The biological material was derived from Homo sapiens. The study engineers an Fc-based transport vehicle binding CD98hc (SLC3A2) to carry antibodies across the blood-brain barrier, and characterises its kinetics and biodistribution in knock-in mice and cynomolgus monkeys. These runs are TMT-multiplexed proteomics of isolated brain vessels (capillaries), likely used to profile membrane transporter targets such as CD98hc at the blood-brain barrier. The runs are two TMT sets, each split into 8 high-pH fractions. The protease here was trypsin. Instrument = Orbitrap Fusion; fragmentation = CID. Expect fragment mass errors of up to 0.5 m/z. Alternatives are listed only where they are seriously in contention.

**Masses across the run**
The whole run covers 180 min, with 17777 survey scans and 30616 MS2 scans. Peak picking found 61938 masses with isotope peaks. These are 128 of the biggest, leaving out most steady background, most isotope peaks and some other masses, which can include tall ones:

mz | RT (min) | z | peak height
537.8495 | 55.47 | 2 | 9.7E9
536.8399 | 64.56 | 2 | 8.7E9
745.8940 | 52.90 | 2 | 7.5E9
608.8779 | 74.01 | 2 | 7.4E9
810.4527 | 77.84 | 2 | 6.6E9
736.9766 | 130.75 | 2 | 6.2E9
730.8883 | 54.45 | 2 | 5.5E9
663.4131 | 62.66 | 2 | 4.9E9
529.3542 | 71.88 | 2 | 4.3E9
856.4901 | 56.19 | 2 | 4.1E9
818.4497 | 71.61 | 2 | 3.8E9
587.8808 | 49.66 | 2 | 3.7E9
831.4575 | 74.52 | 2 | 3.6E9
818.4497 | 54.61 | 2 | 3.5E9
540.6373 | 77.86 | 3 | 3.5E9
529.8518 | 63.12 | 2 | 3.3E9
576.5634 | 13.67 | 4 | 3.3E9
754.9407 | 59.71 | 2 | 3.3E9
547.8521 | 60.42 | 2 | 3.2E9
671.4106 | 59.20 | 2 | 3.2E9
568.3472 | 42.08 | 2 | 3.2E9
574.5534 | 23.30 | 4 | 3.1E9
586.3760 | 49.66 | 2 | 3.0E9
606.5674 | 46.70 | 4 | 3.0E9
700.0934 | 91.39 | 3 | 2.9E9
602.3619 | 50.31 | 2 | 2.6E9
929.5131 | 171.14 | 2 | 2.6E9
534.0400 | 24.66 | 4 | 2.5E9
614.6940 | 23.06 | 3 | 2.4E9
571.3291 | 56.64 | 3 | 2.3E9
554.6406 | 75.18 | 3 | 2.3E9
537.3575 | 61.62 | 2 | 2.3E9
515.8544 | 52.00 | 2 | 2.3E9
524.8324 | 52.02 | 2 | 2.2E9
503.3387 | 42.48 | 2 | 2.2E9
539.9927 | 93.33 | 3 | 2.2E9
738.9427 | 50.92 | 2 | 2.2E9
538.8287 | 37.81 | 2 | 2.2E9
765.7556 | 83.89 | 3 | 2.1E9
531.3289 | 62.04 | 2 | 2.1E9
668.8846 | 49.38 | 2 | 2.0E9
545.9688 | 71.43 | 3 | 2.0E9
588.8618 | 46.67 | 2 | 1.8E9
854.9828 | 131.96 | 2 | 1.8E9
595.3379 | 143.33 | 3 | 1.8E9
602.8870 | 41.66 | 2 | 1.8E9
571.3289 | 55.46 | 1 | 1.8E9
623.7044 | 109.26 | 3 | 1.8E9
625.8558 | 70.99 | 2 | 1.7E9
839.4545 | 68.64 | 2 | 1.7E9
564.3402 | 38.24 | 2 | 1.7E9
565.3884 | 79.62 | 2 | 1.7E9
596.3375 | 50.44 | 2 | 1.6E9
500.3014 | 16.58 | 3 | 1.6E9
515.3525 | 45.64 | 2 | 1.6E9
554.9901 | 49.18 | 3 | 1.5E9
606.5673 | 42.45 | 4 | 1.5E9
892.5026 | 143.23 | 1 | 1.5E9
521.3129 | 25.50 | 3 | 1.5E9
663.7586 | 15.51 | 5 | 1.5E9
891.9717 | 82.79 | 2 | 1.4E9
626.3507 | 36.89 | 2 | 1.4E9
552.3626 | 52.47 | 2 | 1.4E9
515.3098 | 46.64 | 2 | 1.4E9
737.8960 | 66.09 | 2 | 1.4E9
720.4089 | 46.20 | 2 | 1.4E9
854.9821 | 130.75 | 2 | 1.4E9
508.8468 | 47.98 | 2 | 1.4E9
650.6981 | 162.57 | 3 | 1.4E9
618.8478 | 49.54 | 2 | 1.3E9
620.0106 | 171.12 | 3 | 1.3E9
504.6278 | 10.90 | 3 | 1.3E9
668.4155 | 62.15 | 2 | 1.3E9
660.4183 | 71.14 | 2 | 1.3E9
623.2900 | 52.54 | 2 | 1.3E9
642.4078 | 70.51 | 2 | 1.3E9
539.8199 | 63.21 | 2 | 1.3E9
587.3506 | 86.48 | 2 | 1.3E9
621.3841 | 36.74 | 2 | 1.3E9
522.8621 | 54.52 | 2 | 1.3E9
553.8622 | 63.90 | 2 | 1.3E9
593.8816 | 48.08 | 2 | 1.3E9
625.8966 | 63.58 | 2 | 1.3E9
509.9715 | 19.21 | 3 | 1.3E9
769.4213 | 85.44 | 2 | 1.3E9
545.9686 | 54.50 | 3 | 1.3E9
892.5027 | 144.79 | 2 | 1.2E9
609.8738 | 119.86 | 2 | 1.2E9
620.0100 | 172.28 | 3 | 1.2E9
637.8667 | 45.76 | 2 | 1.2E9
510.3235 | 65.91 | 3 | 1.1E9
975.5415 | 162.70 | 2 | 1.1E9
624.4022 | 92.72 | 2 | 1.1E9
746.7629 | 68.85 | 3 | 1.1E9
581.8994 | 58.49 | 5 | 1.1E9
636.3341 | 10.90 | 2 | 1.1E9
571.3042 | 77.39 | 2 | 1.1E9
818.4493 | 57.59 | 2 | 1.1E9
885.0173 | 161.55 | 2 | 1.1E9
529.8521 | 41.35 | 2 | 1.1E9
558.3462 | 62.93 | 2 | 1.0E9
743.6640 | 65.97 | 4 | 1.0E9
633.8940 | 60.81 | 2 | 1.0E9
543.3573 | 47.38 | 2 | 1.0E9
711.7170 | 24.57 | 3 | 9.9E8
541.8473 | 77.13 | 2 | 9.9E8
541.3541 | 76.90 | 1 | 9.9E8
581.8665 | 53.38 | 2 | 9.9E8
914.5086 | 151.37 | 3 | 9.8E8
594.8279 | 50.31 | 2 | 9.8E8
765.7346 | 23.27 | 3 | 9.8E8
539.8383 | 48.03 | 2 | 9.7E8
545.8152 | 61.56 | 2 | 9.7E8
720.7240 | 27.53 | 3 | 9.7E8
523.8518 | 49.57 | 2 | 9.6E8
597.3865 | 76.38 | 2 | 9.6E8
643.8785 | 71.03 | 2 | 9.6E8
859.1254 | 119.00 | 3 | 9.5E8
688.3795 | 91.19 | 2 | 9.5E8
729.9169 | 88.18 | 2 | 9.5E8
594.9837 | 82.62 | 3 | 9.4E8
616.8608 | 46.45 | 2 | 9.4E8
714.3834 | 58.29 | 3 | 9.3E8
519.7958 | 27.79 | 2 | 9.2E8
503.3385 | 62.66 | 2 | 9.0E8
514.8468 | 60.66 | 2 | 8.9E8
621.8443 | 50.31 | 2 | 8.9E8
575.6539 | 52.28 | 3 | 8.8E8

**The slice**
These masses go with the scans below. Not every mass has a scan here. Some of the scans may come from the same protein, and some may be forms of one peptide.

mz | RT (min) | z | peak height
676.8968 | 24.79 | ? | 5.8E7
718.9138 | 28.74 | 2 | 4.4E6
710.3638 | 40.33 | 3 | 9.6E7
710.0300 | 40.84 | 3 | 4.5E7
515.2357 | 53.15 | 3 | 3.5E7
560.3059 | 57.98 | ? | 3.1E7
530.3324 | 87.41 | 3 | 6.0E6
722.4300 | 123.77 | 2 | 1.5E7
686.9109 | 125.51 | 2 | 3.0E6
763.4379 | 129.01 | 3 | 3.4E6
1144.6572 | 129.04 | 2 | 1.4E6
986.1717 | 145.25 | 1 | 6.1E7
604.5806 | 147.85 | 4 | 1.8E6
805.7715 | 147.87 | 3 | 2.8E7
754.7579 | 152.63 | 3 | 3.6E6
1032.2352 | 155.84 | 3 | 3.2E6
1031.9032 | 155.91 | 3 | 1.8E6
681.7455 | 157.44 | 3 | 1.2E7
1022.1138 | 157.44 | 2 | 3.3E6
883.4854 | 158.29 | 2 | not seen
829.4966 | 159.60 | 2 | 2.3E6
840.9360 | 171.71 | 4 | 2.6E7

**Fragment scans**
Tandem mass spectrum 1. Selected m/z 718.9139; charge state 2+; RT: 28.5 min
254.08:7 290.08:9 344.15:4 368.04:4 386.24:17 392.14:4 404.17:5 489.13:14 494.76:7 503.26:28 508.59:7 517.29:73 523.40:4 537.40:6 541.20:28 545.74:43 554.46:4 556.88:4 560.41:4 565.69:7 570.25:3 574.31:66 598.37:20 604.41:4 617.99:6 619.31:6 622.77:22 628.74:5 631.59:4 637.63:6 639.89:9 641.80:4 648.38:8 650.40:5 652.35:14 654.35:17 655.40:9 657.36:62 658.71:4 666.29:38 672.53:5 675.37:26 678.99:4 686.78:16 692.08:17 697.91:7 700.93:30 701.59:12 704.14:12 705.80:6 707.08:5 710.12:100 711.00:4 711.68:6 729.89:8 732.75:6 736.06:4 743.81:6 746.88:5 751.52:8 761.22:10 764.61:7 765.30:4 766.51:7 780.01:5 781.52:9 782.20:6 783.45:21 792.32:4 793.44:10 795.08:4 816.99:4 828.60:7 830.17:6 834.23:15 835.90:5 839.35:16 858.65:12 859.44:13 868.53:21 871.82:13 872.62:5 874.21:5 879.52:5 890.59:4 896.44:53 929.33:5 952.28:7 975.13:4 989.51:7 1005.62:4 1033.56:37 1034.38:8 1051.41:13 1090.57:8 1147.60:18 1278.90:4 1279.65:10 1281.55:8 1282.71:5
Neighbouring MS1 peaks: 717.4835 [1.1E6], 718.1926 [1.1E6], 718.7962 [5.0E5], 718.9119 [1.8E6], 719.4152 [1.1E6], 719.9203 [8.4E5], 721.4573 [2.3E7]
Call: (+229.16)-RVLGQLHGGPSS
Chance of being right: 99%
Other possibilities: none
From: Protease 1 (P15636, Achromobacter lyticus), a common contaminant
Peak annotations: 290.08 = y3 +PSS, 404.17 = y5 +GG, 541.20 = y6 +H, 654.35 = y7 +L, 839.35 = y9 +GQ, 1051.41 = y11 +VL, 386.24 = b1 +(+229.16)-R, 598.37 = b3 +VL, 655.40 = b4 +G, 783.45 = b5 +Q, 896.44 = b6 +L, 1033.56 = b7 +H, 1090.57 = b8 +G, 545.74 = b8++, 1147.60 = b9 +G, 574.31 = b9++, 666.29 = b11++ +PS, 766.51 = b5-NH3, 879.52 = b6-NH3, 868.53 = a6, 1005.62 = a7, 517.29 = b7++ or y11-H2O++, 710.12 = prec-H2O++, 1034.38 = b7 13C

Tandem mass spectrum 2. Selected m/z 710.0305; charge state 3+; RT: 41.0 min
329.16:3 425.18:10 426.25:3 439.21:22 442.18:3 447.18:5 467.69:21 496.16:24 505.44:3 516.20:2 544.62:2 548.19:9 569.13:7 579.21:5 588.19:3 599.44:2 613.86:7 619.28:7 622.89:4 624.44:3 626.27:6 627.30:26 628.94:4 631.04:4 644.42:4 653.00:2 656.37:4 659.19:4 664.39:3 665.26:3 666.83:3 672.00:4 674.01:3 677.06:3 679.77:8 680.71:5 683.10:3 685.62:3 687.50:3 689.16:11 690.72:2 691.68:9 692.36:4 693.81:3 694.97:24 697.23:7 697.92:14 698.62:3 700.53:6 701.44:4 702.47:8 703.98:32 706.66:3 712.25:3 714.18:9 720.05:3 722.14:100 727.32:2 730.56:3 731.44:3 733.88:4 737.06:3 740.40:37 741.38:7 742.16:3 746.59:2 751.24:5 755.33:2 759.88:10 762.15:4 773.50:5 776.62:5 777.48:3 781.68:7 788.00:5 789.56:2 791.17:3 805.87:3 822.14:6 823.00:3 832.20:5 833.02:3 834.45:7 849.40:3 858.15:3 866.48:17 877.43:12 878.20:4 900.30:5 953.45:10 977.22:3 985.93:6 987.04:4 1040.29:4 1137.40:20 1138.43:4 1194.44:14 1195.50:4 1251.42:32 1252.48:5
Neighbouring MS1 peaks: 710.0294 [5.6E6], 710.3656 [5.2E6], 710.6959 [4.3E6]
Call: (+229.16)-VLGQLHGGPSSC(+57.02)SATGTNR
Chance of being right: 99%
Other possibilities: none
From: Protease 1 (P15636, Achromobacter lyticus), a common contaminant
Peak annotations: 447.18 = y4, 548.19 = y5 +T, 619.28 = y6 +A, 866.48 = y8 +C(+57.02)S, 953.45 = y9 +S, 1040.29 = y10 +S, 1137.40 = y11 +P, 569.13 = y11++, 1194.44 = y12 +G, 1251.42 = y13 +G, 694.97 = y14++ +H, 751.24 = y15++ +L, 900.30 = y18++ +LGQ, 329.16 = b1 +(+229.16)-V, 442.18 = b2 +L, 627.30 = b4 +GQ, 740.40 = b5 +L, 877.43 = b6 +H, 439.21 = b6++, 467.69 = b7++ +G, 496.16 = b8++ +G, 755.33 = b13++, 689.16 = y7-NH3, 703.98 = prec-H2O+++, 741.38 = b5 13C, 1138.43 = y11 13C, 1195.50 = y12 13C, 1252.48 = y13 13C

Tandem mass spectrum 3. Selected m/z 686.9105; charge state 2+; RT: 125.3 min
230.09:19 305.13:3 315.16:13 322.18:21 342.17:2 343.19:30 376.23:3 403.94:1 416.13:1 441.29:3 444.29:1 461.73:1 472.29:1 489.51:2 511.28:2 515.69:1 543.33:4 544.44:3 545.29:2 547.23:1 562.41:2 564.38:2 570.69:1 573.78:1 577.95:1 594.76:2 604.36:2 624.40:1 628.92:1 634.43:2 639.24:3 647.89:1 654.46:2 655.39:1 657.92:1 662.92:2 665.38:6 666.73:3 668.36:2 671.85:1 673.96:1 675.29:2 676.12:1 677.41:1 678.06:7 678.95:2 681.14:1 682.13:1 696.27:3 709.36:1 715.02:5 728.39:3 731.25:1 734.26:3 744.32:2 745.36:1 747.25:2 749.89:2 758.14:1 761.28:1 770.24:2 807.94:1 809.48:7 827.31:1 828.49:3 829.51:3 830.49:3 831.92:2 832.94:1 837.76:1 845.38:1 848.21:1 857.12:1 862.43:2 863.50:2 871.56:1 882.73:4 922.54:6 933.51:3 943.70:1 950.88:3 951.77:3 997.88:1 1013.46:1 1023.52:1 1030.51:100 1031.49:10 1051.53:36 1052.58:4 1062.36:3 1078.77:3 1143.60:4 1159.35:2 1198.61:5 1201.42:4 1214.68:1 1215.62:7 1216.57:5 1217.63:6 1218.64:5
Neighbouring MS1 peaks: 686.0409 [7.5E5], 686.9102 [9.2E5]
Call: (+229.16)-LPAQGLIEFR
Chance of being right: 99%
Other possibilities: none
From: Transcriptional activator protein Pur-alpha (PURA, Q00577) (or a close relative)
Peak annotations: 322.18 = y2 +FR, 734.26 = y6, 862.43 = y7 +Q, 933.51 = y8 +A, 1030.51 = y9 +P, 343.19 = b1 +(+229.16)-L, 639.24 = b4 +PAQ, 696.27 = b5 +G, 809.48 = b6 +L, 922.54 = b7 +I, 1051.53 = b8 +E, 1198.61 = b9 +F, 305.13 = y2-NH3, 315.16 = a1, 1031.49 = y9 13C, 1052.58 = b8 13C

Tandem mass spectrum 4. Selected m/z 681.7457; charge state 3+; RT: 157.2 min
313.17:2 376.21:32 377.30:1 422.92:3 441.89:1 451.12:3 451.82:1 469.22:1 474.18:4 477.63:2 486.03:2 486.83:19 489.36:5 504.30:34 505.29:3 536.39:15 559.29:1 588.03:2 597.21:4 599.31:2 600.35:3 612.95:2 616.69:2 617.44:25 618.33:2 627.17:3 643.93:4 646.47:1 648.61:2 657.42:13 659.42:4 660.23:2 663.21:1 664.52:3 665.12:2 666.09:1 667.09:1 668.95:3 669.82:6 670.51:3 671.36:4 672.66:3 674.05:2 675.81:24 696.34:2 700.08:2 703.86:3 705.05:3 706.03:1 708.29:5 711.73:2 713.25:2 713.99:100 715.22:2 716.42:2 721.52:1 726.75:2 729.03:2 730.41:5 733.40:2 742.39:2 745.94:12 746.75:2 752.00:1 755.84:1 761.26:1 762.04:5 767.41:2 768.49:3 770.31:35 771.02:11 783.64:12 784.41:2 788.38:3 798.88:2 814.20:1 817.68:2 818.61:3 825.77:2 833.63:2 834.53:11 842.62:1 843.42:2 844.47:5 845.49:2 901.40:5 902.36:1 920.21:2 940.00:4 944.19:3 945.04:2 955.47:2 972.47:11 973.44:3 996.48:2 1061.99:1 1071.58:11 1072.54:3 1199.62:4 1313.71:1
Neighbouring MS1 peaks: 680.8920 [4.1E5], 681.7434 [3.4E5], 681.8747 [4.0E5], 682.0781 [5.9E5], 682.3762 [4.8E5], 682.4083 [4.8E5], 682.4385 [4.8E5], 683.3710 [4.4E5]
Call: (+229.16)-QTSEILAVQNLLQK(+229.16)
Chance of being right: 99%
Other possibilities: none
From: Uveal autoantigen with coiled-coil domains and ankyrin repeats (UACA, Q9BZF9)
Peak annotations: 376.21 = y1 +K(+229.16), 504.30 = y2 +Q, 617.44 = y3 +L, 730.41 = y4 +L, 844.47 = y5 +N, 788.38 = b5, 901.40 = b6 +L, 1199.62 = b9 +AVQ, 657.42 = b10++ +N, 713.99 = b11++ +L, 486.83 = b7++ or y6++, 536.39 = y7++ or b8++, 770.31 = b12++ or b5-H2O, 834.53 = b13++ or y13-H2O++, 972.47 = b7 or y6, 1071.58 = y7 or b8, 675.81 = prec-H2O+++, 377.30 = y1 13C, 505.29 = y2 13C, 618.33 = y3 13C, 845.49 = y5 13C, 902.36 = b6 13C

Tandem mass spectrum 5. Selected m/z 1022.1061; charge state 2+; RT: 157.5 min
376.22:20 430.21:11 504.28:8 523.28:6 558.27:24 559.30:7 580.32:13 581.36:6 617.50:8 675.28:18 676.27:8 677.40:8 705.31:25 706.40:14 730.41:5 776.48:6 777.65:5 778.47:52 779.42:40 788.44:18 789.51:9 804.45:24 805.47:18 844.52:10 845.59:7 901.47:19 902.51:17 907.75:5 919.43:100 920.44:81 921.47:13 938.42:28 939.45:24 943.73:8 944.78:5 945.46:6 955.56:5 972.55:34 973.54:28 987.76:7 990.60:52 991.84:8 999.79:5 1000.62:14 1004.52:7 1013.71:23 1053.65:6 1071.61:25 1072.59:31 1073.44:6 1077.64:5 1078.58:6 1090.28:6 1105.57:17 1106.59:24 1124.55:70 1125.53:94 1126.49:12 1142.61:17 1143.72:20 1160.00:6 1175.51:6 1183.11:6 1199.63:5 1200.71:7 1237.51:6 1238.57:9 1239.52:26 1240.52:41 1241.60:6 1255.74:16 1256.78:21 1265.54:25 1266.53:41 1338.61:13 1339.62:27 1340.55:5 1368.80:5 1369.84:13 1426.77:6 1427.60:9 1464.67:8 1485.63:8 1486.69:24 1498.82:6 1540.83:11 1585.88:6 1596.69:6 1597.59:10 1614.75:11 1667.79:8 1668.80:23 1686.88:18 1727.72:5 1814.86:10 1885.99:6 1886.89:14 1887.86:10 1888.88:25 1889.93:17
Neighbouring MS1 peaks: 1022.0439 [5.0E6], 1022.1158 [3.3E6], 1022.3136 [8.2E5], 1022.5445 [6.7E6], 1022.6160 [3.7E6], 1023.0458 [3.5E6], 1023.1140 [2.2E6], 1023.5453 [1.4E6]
Same neutral mass as scan 4, in a different charge state and at about the same time. Recurring here: scan 4's b5, b6, b9, y1, y2, y3, y4 and y5.
Call: (+229.16)-QTSEILAVQNLLQK(+229.16)
Chance of being right: 90%
Other possibilities: none
From: Uveal autoantigen with coiled-coil domains and ankyrin repeats (UACA, Q9BZF9)
Peak annotations: 376.22 = y1 +K(+229.16), 504.28 = y2 +Q, 617.50 = y3 +L, 730.41 = y4 +L, 844.52 = y5 +N, 1142.61 = y8 +AVQ, 1255.74 = y9 +L, 1368.80 = y10 +I, 675.28 = b4, 788.44 = b5 +I, 901.47 = b6 +L, 1199.63 = b9 +AVQ, 1426.77 = b11 +NL, 1667.79 = b13 +LQ, 972.55 = y6 or b7, 1071.61 = y7 or b8, 676.27 = b4 13C, 789.51 = b5 13C, 845.59 = y5 13C

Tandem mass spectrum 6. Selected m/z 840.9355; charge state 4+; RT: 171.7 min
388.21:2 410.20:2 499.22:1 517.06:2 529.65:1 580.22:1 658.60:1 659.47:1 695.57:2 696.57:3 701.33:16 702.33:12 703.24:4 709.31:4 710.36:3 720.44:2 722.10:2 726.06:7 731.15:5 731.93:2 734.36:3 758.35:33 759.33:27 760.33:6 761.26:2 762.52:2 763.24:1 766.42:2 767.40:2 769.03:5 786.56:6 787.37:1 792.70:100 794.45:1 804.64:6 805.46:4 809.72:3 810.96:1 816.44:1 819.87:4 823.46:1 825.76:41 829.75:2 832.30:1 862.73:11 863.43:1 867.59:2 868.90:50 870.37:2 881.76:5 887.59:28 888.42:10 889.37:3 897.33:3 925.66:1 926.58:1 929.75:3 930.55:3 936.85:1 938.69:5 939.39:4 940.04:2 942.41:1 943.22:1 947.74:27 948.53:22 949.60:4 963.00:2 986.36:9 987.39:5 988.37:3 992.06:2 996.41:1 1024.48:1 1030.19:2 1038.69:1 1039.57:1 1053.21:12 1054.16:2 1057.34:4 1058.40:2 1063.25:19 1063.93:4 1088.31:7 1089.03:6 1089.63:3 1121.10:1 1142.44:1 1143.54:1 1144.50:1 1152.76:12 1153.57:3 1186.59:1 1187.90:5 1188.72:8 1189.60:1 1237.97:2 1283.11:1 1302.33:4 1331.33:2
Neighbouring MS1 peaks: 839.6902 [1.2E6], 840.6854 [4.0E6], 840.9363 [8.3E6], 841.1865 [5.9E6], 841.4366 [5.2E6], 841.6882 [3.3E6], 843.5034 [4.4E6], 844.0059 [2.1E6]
Call: (+229.16)-DVVFN(+0.98)YLHATAFQGTPLAQAVEGPSENVR
Chance of being right: 65%
Other possibilities: (+229.16)-DVVFNYLHATAFQ(+0.98)GTPLAQAVEGPSENVR [15%]; (+229.16)-DVVFNYLHATAFQGTPLAQ(+0.98)AVEGPSENVR [5%]
The peaks do not settle the modification site.
From: Cytochrome b-c1 complex subunit 1, mitochondrial (UQCRC1, P31930)
Peak annotations for the first candidate: 701.33 = y6, 758.35 = y7 +G, 887.59 = y8 +E, 868.90 = b13++, 947.74 = b15++ +GT, 1053.21 = b17++ +PL, 1152.76 = b19++ +AQ, 1302.33 = b22++ +AVE, 870.37 = y8-NH3, 1063.25 = y21-H2O++, 986.36 = y9 or y19++, 888.42 = y8 13C

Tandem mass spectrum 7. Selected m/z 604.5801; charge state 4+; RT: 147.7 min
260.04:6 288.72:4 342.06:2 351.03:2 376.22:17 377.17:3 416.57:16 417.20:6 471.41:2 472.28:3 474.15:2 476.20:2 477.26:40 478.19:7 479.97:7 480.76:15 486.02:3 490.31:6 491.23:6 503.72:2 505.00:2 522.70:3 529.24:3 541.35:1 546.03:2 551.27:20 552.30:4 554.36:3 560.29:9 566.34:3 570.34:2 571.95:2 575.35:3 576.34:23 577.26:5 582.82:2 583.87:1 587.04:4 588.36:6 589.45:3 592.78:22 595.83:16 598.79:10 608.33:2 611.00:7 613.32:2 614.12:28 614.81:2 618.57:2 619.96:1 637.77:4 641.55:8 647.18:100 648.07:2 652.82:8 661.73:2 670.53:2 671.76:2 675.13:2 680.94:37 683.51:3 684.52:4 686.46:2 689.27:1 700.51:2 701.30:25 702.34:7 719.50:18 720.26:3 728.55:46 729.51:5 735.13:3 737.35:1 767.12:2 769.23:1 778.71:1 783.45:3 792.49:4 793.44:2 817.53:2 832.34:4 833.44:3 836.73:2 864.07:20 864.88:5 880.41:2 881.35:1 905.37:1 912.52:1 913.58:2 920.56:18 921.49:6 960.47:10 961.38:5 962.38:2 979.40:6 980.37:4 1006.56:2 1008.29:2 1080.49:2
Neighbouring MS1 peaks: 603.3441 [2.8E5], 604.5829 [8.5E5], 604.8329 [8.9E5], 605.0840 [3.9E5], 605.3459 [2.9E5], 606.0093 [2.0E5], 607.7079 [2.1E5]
Call: (+229.16)-DAATIMQPYFTSNGLVTK(+229.16)
Chance of being right: 99%
Other possibilities: none
From: Cytoplasmic dynein 1 heavy chain 1 (DYNC1H1, Q14204)
Peak annotations: 376.22 = y1 +K(+229.16), 477.26 = y2 +T, 576.34 = y3 +V, 598.79 = y9++, 728.55 = y11++ +PY, 792.49 = y12++ +Q, 588.36 = b4, 701.30 = b5 +I, 832.34 = b6 +M, 960.47 = b7 +Q, 480.76 = b7++, 864.07 = b14++, 920.56 = b15++ +L, 719.50 = y11-H2O++, 560.29 = a4, 377.17 = y1 13C, 478.19 = y2 13C, 577.26 = y3 13C, 589.45 = b4 13C, 702.34 = b5 13C, 833.44 = b6 13C, 961.38 = b7 13C

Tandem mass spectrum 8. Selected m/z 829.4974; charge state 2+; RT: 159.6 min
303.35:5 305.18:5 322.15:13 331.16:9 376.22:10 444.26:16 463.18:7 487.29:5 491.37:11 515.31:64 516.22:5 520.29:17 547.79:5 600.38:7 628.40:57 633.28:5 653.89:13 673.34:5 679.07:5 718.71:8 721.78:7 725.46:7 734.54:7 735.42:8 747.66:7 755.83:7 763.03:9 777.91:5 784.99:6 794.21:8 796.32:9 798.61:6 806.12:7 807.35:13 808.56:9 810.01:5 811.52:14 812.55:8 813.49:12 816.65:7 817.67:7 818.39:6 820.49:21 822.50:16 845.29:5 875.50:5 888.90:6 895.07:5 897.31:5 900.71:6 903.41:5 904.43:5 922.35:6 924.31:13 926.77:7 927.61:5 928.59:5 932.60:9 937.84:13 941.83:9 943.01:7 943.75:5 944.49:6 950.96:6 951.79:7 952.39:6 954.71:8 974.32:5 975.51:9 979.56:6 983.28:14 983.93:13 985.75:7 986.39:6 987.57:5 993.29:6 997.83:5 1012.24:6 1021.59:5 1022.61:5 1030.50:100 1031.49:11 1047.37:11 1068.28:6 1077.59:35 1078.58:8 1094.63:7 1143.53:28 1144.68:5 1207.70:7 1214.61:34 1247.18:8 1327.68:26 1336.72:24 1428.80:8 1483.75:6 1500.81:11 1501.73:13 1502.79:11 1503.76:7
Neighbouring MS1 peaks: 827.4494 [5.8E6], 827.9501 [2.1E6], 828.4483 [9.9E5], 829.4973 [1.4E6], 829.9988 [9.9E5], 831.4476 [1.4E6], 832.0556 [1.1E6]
Compared with scan 3, the neutral mass is about 285.17 Da heavier. The peaks in common include that scan's y2 and y9. Shifted by that mass: scan 3's b1 to 628.40 (b4 here), b6 to 1094.63 (b9 here), b7 to 1207.70 (b10 here), b8 to 1336.72 (b11 here), b9 to 1483.75 (b12 here).
Call: (+229.16)-TIALPAQGLIEFR
Chance of being right: 99%
Other possibilities: none
From: Transcriptional activator protein Pur-alpha (PURA, Q00577) (or a close relative)
Peak annotations: 322.15 = y2 +FR, 1030.50 = y9, 1143.53 = y10 +L, 1214.61 = y11 +A, 1327.68 = y12 +I, 331.16 = b1 +(+229.16)-T, 444.26 = b2 +I, 515.31 = b3 +A, 628.40 = b4 +L, 725.46 = b5 +P, 796.32 = b6 +A, 1094.63 = b9 +QGL, 1207.70 = b10 +I, 1336.72 = b11 +E, 1483.75 = b12 +F, 305.18 = y2-NH3, 845.29 = y7-NH3, 1077.59 = b9-NH3, 487.29 = a3, 600.38 = a4, 820.49 = prec-H2O++, 516.22 = b3 13C, 1031.49 = y9 13C, 1078.58 = b9-NH3 13C, 1144.68 = y10 13C

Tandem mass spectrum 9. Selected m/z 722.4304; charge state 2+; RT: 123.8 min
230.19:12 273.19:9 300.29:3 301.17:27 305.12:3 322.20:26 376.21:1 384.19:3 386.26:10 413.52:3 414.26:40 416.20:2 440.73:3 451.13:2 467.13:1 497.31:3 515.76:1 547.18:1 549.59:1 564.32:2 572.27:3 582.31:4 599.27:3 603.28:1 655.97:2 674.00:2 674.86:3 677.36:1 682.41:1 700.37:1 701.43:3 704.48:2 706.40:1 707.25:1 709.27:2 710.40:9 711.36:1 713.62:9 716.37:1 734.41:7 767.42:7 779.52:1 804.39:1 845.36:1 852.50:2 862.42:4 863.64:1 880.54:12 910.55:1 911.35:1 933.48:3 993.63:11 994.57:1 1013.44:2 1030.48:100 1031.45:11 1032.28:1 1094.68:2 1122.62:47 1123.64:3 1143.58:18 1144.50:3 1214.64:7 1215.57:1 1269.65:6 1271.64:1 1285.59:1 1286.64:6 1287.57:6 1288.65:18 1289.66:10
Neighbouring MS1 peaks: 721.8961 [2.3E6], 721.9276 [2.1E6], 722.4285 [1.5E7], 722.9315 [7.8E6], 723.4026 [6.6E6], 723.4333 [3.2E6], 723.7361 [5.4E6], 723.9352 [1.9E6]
Against scan 3, this peptide measures about 71.04 Da heavier. The peaks in common include that scan's y2, y6, y8 and y9. Moved by the same mass: that scan's b1 to 414.26 (b2 here), b4 to 710.40 (b5 here), b5 to 767.42 (b6 here), b6 to 880.54 (b7 here), b7 to 993.63 (b8 here).
Call: (+229.16)-ALPAQGLIEFR
Chance of being right: 99%
Other possibilities: none
From: Transcriptional activator protein Pur-alpha (PURA, Q00577) (or a close relative)
Peak annotations: 322.20 = y2 +FR, 734.41 = y6, 933.48 = y8 +AQ, 1030.48 = y9 +P, 1143.58 = y10 +L, 572.27 = y10++, 301.17 = b1 +(+229.16)-A, 414.26 = b2 +L, 582.31 = b4 +PA, 710.40 = b5 +Q, 767.42 = b6 +G, 880.54 = b7 +L, 993.63 = b8 +I, 1122.62 = b9 +E, 1269.65 = b10 +F, 305.12 = y2-NH3, 273.19 = a1, 386.26 = a2, 1094.68 = a9, 713.62 = prec-H2O++, 711.36 = b5 13C, 994.57 = b8 13C, 1031.45 = y9 13C, 1123.64 = b9 13C, 1144.50 = y10 13C

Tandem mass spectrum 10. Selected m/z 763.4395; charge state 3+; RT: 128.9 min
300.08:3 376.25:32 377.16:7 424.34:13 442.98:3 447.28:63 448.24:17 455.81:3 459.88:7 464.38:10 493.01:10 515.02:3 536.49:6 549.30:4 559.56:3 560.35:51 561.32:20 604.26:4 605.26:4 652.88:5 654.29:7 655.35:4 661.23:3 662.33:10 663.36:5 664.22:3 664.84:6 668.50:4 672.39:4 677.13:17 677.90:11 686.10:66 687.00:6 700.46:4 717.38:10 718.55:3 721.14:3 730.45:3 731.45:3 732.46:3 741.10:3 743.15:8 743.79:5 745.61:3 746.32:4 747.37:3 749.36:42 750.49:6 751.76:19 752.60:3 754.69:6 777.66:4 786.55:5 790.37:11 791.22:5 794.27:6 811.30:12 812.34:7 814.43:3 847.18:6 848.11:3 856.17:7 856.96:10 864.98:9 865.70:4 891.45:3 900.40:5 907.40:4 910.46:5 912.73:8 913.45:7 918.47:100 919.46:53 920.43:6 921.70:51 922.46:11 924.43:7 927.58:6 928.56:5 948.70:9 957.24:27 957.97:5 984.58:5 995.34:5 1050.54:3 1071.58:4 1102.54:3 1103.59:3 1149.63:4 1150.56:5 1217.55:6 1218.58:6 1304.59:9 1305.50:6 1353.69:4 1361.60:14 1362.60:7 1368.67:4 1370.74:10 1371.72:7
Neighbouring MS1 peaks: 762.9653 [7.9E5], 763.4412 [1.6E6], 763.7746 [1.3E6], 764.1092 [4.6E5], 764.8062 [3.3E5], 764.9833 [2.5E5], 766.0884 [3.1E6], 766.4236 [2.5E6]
Call: (+229.16)-AFTIQGAPSDSGPLR(+0.98)IAK(+229.16)
Chance of being right: 90%
Other possibilities: none
From: Amphiphysin (AMPH, P49418)
Peak annotations: 376.25 = y1 +K(+229.16), 447.28 = y2 +A, 560.35 = y3 +I, 717.38 = y4 +R(+0.98), 927.58 = y6 +PL, 464.38 = y6++, 984.58 = y7 +G, 493.01 = y7++, 1071.58 = y8 +S, 1370.74 = y11 +PSD, 686.10 = y11++, 549.30 = b3 +(+229.16)-AFT, 662.33 = b4 +I, 790.37 = b5 +Q, 424.34 = b6++ +G, 918.47 = b7 +A, 1102.54 = b9 +PS, 1217.55 = b10 +D, 1304.59 = b11 +S, 1361.60 = b12 +G, 864.98 = b15++ +PLR(+0.98), 921.70 = b16++ +I, 957.24 = b17++ +A, 912.73 = b16-H2O++ or y16-NH3++, 377.16 = y1 13C, 561.32 = y3 13C, 663.36 = b4 13C, 718.55 = y4 13C, 791.22 = b5 13C, 919.46 = b7 13C, 928.56 = y6 13C, 1305.50 = b11 13C, 1362.60 = b12 13C, 1371.72 = y11 13C

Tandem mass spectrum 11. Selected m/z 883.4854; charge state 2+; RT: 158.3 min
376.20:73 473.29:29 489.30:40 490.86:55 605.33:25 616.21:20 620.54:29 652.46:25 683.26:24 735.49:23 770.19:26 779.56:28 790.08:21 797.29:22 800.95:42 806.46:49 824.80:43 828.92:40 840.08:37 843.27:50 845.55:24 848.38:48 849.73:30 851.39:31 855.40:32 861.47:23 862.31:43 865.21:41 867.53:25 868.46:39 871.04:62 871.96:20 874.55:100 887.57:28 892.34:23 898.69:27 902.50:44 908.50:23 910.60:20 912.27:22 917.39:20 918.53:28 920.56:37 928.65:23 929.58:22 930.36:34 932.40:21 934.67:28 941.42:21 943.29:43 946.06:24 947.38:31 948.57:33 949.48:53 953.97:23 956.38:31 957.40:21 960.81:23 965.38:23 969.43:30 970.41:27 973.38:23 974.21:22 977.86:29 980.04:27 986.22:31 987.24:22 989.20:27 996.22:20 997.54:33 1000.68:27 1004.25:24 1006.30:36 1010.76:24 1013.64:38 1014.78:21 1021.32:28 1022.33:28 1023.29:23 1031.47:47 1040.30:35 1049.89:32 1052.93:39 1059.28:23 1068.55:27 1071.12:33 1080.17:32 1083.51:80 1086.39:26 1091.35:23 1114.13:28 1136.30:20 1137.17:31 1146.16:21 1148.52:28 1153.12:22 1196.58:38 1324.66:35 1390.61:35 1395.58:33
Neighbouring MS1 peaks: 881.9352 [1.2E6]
Call: WAIAQLNYADMLK(+229.16)
Chance of being right: 90%
Other possibilities: none
From: Cytoplasmic dynein 1 heavy chain 1 (DYNC1H1, Q14204)
Peak annotations: 376.20 = y1 +K(+229.16), 489.30 = y2 +L, 735.49 = y4 +DM, 806.46 = y5 +A, 969.43 = y6 +Y, 1083.51 = y7 +N, 1196.58 = y8 +L, 1324.66 = y9 +Q, 1395.58 = y10 +A, 683.26 = b6, 797.29 = b7 +N, 1031.47 = b9 +YA, 1390.61 = b12 +DML, 932.40 = a8, 874.55 = prec-H2O++

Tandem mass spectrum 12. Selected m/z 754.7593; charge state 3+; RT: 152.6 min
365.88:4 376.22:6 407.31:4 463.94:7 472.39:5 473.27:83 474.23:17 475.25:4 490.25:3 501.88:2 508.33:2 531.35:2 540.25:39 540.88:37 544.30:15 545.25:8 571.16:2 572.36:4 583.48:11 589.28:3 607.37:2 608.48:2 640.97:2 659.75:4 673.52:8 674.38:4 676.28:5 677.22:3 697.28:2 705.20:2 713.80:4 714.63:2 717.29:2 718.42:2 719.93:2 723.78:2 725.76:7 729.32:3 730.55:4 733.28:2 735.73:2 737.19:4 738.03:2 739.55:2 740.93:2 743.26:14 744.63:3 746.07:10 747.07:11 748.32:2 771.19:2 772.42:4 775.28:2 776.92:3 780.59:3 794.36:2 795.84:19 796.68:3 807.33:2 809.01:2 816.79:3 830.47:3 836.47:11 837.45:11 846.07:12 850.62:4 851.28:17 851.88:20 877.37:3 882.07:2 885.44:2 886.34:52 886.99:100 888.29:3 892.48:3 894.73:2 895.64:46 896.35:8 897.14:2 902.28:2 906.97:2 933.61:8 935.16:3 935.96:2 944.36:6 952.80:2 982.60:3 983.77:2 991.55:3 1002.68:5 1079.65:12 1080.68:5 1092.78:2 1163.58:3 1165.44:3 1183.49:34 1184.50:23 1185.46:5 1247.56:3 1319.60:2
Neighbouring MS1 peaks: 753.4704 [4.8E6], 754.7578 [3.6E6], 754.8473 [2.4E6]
Call: (+229.16)-EFAVC(+57.02)PSYPPIVTVPK(+229.16)
Chance of being right: 99%
Other possibilities: none
From: Myotubularin-related protein 9 (MTMR9, Q96QG7)
Peak annotations: 376.22 = y1 +K(+229.16), 473.27 = y2 +P, 572.36 = y3 +V, 673.52 = y4 +T, 772.42 = y5 +V, 982.60 = y7 +PI, 1079.65 = y8 +P, 540.25 = y8++, 676.28 = b4, 836.47 = b5 +C(+57.02), 933.61 = b6 +P, 1183.49 = b8 +SY, 746.07 = b11++ +PPI, 795.84 = b12++ +V, 846.07 = b13++ +T, 895.64 = b14++ +V, 583.48 = b8-H2O++, 886.34 = b14-H2O++, 474.23 = y2 13C, 674.38 = y4 13C, 1080.68 = y8 13C, 1184.50 = b8 13C

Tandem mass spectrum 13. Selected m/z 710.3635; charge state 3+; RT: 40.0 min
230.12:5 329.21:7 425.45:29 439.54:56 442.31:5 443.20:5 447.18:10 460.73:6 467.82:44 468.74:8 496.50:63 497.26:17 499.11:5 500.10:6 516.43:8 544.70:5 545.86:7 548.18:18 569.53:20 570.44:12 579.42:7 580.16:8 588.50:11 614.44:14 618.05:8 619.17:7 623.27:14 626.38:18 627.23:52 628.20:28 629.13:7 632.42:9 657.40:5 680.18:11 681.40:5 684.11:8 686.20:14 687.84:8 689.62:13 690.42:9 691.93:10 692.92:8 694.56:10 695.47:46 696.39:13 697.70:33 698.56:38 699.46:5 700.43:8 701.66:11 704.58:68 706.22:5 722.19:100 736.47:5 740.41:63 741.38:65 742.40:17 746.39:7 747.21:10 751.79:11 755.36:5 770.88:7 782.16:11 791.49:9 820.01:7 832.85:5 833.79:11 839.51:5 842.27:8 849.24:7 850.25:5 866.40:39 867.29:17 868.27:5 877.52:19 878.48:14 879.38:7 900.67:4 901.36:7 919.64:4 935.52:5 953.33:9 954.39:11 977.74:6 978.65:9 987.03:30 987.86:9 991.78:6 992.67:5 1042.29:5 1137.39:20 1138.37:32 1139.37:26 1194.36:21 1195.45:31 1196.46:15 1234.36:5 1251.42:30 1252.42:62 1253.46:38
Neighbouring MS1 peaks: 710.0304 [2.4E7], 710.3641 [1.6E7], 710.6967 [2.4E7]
Call: (+229.16)-VLGQLHGGPSSC(+57.02)SATGTNR with an M+1 precursor
Chance of being right: 90%
Other possibilities: none
From: Protease 1 (P15636, Achromobacter lyticus), a common contaminant
Peak annotations: 447.18 = y4, 548.18 = y5 +T, 706.22 = y7 +SA, 866.40 = y8 +C(+57.02), 953.33 = y9 +S, 1137.39 = y11 +PS, 569.53 = y11++, 1194.36 = y12 +G, 1251.42 = y13 +G, 626.38 = y13++, 751.79 = y15++ +LH, 329.21 = b1 +(+229.16)-V, 442.31 = b2 +L, 499.11 = b3 +G, 627.23 = b4 +Q, 740.41 = b5 +L, 877.52 = b6 +H, 439.54 = b6++, 467.82 = b7++ +G, 496.50 = b8++ +G, 544.70 = b9++ +P, 588.50 = b10++ +S, 755.36 = b13++ +SC(+57.02)S, 849.24 = y8-NH3, 628.20 = b4 13C, 867.29 = y8 13C

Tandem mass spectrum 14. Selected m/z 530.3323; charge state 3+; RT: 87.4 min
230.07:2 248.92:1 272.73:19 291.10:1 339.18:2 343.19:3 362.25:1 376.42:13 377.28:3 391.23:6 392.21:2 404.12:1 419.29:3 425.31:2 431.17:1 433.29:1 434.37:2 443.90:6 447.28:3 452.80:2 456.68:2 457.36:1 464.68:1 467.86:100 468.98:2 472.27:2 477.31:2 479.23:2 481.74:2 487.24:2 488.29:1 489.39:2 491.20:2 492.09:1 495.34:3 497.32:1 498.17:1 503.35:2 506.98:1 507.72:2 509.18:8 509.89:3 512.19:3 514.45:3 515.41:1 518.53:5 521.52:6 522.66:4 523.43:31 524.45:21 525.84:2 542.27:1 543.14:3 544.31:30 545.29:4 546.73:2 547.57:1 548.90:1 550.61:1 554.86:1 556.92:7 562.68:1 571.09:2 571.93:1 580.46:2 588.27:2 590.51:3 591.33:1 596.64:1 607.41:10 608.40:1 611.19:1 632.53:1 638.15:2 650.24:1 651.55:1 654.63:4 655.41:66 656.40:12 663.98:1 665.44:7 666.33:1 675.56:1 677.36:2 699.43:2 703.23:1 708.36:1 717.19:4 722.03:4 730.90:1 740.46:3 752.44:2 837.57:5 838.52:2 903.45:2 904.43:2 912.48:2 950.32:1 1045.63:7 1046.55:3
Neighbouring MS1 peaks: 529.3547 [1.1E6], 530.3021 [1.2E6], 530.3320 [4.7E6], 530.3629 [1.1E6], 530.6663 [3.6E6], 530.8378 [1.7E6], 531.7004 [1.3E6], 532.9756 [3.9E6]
Call: (+229.16)-IPSQPPPVPAK(+229.16)
Chance of being right: 99%
Other possibilities: none
From: SAM and SH3 domain-containing protein 1 (SASH1, O94885)
Peak annotations: 376.42 = y1 +K(+229.16), 447.28 = y2 +A, 544.31 = y3 +P, 272.73 = y3++, 740.46 = y5 +PV, 837.57 = y6 +P, 419.29 = y6++, 467.86 = y7++ +P, 343.19 = b1 +(+229.16)-I, 655.41 = b4 +PSQ, 425.31 = b6++ +PP, 1045.63 = b8 +PV, 523.43 = b8++, 607.41 = b10++ +PA, 377.28 = y1 13C, 545.29 = y3 13C, 656.40 = b4 13C, 838.52 = y6 13C, 1046.55 = b8 13C

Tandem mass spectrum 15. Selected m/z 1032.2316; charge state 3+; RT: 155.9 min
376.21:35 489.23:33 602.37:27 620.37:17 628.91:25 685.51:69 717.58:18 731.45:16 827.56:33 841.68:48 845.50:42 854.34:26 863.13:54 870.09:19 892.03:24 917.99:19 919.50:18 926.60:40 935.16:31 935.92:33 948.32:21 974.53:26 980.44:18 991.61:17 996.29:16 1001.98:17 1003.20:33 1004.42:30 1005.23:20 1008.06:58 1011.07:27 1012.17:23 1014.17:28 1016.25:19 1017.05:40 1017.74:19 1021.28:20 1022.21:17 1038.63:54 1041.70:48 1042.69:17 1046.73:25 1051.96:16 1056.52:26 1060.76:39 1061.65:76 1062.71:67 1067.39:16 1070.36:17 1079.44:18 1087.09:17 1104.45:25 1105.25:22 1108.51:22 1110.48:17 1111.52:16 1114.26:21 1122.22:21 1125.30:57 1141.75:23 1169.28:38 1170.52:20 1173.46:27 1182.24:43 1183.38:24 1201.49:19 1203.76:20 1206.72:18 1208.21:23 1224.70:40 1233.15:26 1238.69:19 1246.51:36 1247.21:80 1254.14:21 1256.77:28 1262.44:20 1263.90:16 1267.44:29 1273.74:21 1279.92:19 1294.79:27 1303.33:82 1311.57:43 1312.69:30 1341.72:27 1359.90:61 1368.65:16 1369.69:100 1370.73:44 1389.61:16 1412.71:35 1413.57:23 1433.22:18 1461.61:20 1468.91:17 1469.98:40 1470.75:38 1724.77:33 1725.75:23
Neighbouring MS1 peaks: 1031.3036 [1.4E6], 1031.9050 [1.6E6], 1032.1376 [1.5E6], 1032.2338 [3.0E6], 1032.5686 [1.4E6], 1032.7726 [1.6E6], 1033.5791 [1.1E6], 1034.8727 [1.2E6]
Call: (+229.16)-SMLRPLELSLPSQTSYSENEILK(+229.16) with an M+1 precursor
Chance of being right: 90%
Other possibilities: none
From: Uveal autoantigen with coiled-coil domains and ankyrin repeats (UACA, Q9BZF9)
Peak annotations: 376.21 = y1 +K(+229.16), 489.23 = y2 +L, 602.37 = y3 +I, 731.45 = y4 +E, 845.50 = y5 +N, 974.53 = y6 +E, 1061.65 = y7 +S, 1224.70 = y8 +Y, 1311.57 = y9 +S, 1412.71 = y10 +T, 1724.77 = y13 +PSQ, 863.13 = y13++, 919.50 = y14++ +L, 1267.44 = y20++, 1389.61 = y22++ +ML, 1056.52 = b7, 1256.77 = b9 +LS, 628.91 = b9++, 1369.69 = b10 +L, 685.51 = b10++, 841.68 = b13++ +PSQ, 892.03 = b14++ +T, 935.92 = b15++ +S, 1017.05 = b16++ +Y, 1060.76 = b17++ +S, 1125.30 = b18++ +E, 1182.24 = b19++ +N, 1246.51 = b20++ +E, 1303.33 = b21++ +I, 1359.90 = b22++ +L, 1238.69 = b9-H2O, 1341.72 = a10, 926.60 = y22+++ or b15-H2O++, 1312.69 = y9 13C, 1370.73 = b10 13C, 1413.57 = y10 13C, 1725.75 = y13 13C

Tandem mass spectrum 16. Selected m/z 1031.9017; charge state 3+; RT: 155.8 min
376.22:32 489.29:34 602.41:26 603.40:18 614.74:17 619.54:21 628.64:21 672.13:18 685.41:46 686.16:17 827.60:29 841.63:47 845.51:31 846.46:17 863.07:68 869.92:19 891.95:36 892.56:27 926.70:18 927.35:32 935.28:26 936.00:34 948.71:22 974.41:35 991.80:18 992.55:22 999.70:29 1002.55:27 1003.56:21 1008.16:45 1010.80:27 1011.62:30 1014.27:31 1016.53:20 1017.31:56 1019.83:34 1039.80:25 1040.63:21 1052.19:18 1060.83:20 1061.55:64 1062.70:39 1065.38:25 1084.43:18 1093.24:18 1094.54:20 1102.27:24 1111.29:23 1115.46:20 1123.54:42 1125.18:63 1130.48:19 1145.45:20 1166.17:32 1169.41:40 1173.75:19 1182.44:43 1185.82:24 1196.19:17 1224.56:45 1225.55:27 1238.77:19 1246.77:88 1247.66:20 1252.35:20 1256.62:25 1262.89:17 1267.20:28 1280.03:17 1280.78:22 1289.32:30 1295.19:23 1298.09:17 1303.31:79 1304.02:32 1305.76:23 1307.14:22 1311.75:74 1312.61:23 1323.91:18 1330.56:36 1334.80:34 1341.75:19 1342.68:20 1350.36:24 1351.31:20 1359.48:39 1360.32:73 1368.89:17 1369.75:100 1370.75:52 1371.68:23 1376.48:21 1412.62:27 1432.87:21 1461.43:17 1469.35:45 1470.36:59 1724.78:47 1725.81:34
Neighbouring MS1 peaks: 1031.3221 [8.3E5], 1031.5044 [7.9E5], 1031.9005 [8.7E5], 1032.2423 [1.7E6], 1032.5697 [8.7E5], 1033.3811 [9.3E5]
Call: (+229.16)-SMLRPLELSLPSQTSYSENEILK(+229.16)
Chance of being right: 99%
Other possibilities: none
From: Uveal autoantigen with coiled-coil domains and ankyrin repeats (UACA, Q9BZF9)
Peak annotations: 376.22 = y1 +K(+229.16), 489.29 = y2 +L, 602.41 = y3 +I, 845.51 = y5 +NE, 974.41 = y6 +E, 1061.55 = y7 +S, 1224.56 = y8 +Y, 1311.75 = y9 +S, 1412.62 = y10 +T, 1724.78 = y13 +PSQ, 863.07 = y13++, 1019.83 = y16++ +LSL, 1084.43 = y17++ +E, 1267.20 = y20++ +RPL, 1323.91 = y21++ +L, 927.35 = b6, 1256.62 = b9 +ELS, 1369.75 = b10 +L, 685.41 = b10++, 841.63 = b13++ +PSQ, 891.95 = b14++ +T, 936.00 = b15++ +S, 1017.31 = b16++ +Y, 1125.18 = b18++ +SE, 1182.44 = b19++ +N, 1246.77 = b20++ +E, 1303.31 = b21++ +I, 1359.48 = b22++ +L, 1341.75 = a10, 926.70 = y22+++ or b15-H2O++, 846.46 = y5 13C, 1062.70 = y7 13C, 1225.55 = y8 13C, 1312.61 = y9 13C, 1370.75 = b10 13C, 1725.81 = y13 13C

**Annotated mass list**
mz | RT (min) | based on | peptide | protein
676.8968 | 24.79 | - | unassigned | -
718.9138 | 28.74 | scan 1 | (+229.16)-RVLGQLHGGPSS | Protease 1 (P15636) of Achromobacter lyticus, a contaminant
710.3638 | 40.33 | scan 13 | (+229.16)-VLGQLHGGPSSC(+57.02)SATGTNR with an M+1 precursor | Protease 1 (P15636) of Achromobacter lyticus, a contaminant
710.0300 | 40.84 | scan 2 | (+229.16)-VLGQLHGGPSSC(+57.02)SATGTNR | Protease 1 (P15636) of Achromobacter lyticus, a contaminant
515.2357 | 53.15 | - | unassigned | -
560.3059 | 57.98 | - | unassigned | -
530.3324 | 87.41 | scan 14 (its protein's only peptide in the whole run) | (+229.16)-IPSQPPPVPAK(+229.16) | SASH1 (rests on one peptide)
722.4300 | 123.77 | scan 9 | (+229.16)-ALPAQGLIEFR | PURA (or a close relative)
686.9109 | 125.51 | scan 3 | (+229.16)-LPAQGLIEFR | PURA (or a close relative)
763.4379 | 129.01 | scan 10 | (+229.16)-AFTIQGAPSDSGPLR(+0.98)IAK(+229.16) | AMPH
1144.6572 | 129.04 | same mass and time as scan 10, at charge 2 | (+229.16)-AFTIQGAPSDSGPLR(+0.98)IAK(+229.16) | AMPH
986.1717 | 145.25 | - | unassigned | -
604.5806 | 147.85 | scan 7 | (+229.16)-DAATIMQPYFTSNGLVTK(+229.16) | DYNC1H1
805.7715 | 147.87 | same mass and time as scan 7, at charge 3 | (+229.16)-DAATIMQPYFTSNGLVTK(+229.16) | DYNC1H1
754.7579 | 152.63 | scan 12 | (+229.16)-EFAVC(+57.02)PSYPPIVTVPK(+229.16) | MTMR9
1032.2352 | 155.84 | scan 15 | (+229.16)-SMLRPLELSLPSQTSYSENEILK(+229.16) with an M+1 precursor | UACA
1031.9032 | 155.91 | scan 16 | (+229.16)-SMLRPLELSLPSQTSYSENEILK(+229.16) | UACA
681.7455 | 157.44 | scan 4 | (+229.16)-QTSEILAVQNLLQK(+229.16) | UACA
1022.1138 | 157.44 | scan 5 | (+229.16)-QTSEILAVQNLLQK(+229.16) | UACA
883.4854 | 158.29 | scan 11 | WAIAQLNYADMLK(+229.16) | DYNC1H1
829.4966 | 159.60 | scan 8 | (+229.16)-TIALPAQGLIEFR | PURA (or a close relative)
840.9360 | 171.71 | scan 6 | (+229.16)-DVVFN(+0.98)YLHATAFQGTPLAQAVEGPSENVR (site uncertain) | UQCRC1

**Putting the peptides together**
- Scans 1, 2 and 13: 2 peptides of Protease 1 (P15636, Achromobacter lyticus), a common contaminant. These scans cover residues 409-428 of its 653 residues.
- Scans 3, 8 and 9: 3 peptides of Transcriptional activator protein Pur-alpha (PURA, Q00577). These scans cover residues 187-199 of its 322 residues. Each could also come from a close relative.
- Scans 4, 5, 15 and 16: 2 peptides of Uveal autoantigen with coiled-coil domains and ankyrin repeats (UACA, Q9BZF9). These scans cover residues 421-443 and 1096-1109 of its 1416 residues.
- Scans 7 and 11: 2 peptides of Cytoplasmic dynein 1 heavy chain 1 (DYNC1H1, Q14204). These scans cover residues 2418-2435 and 3395-3407 of its 4646 residues.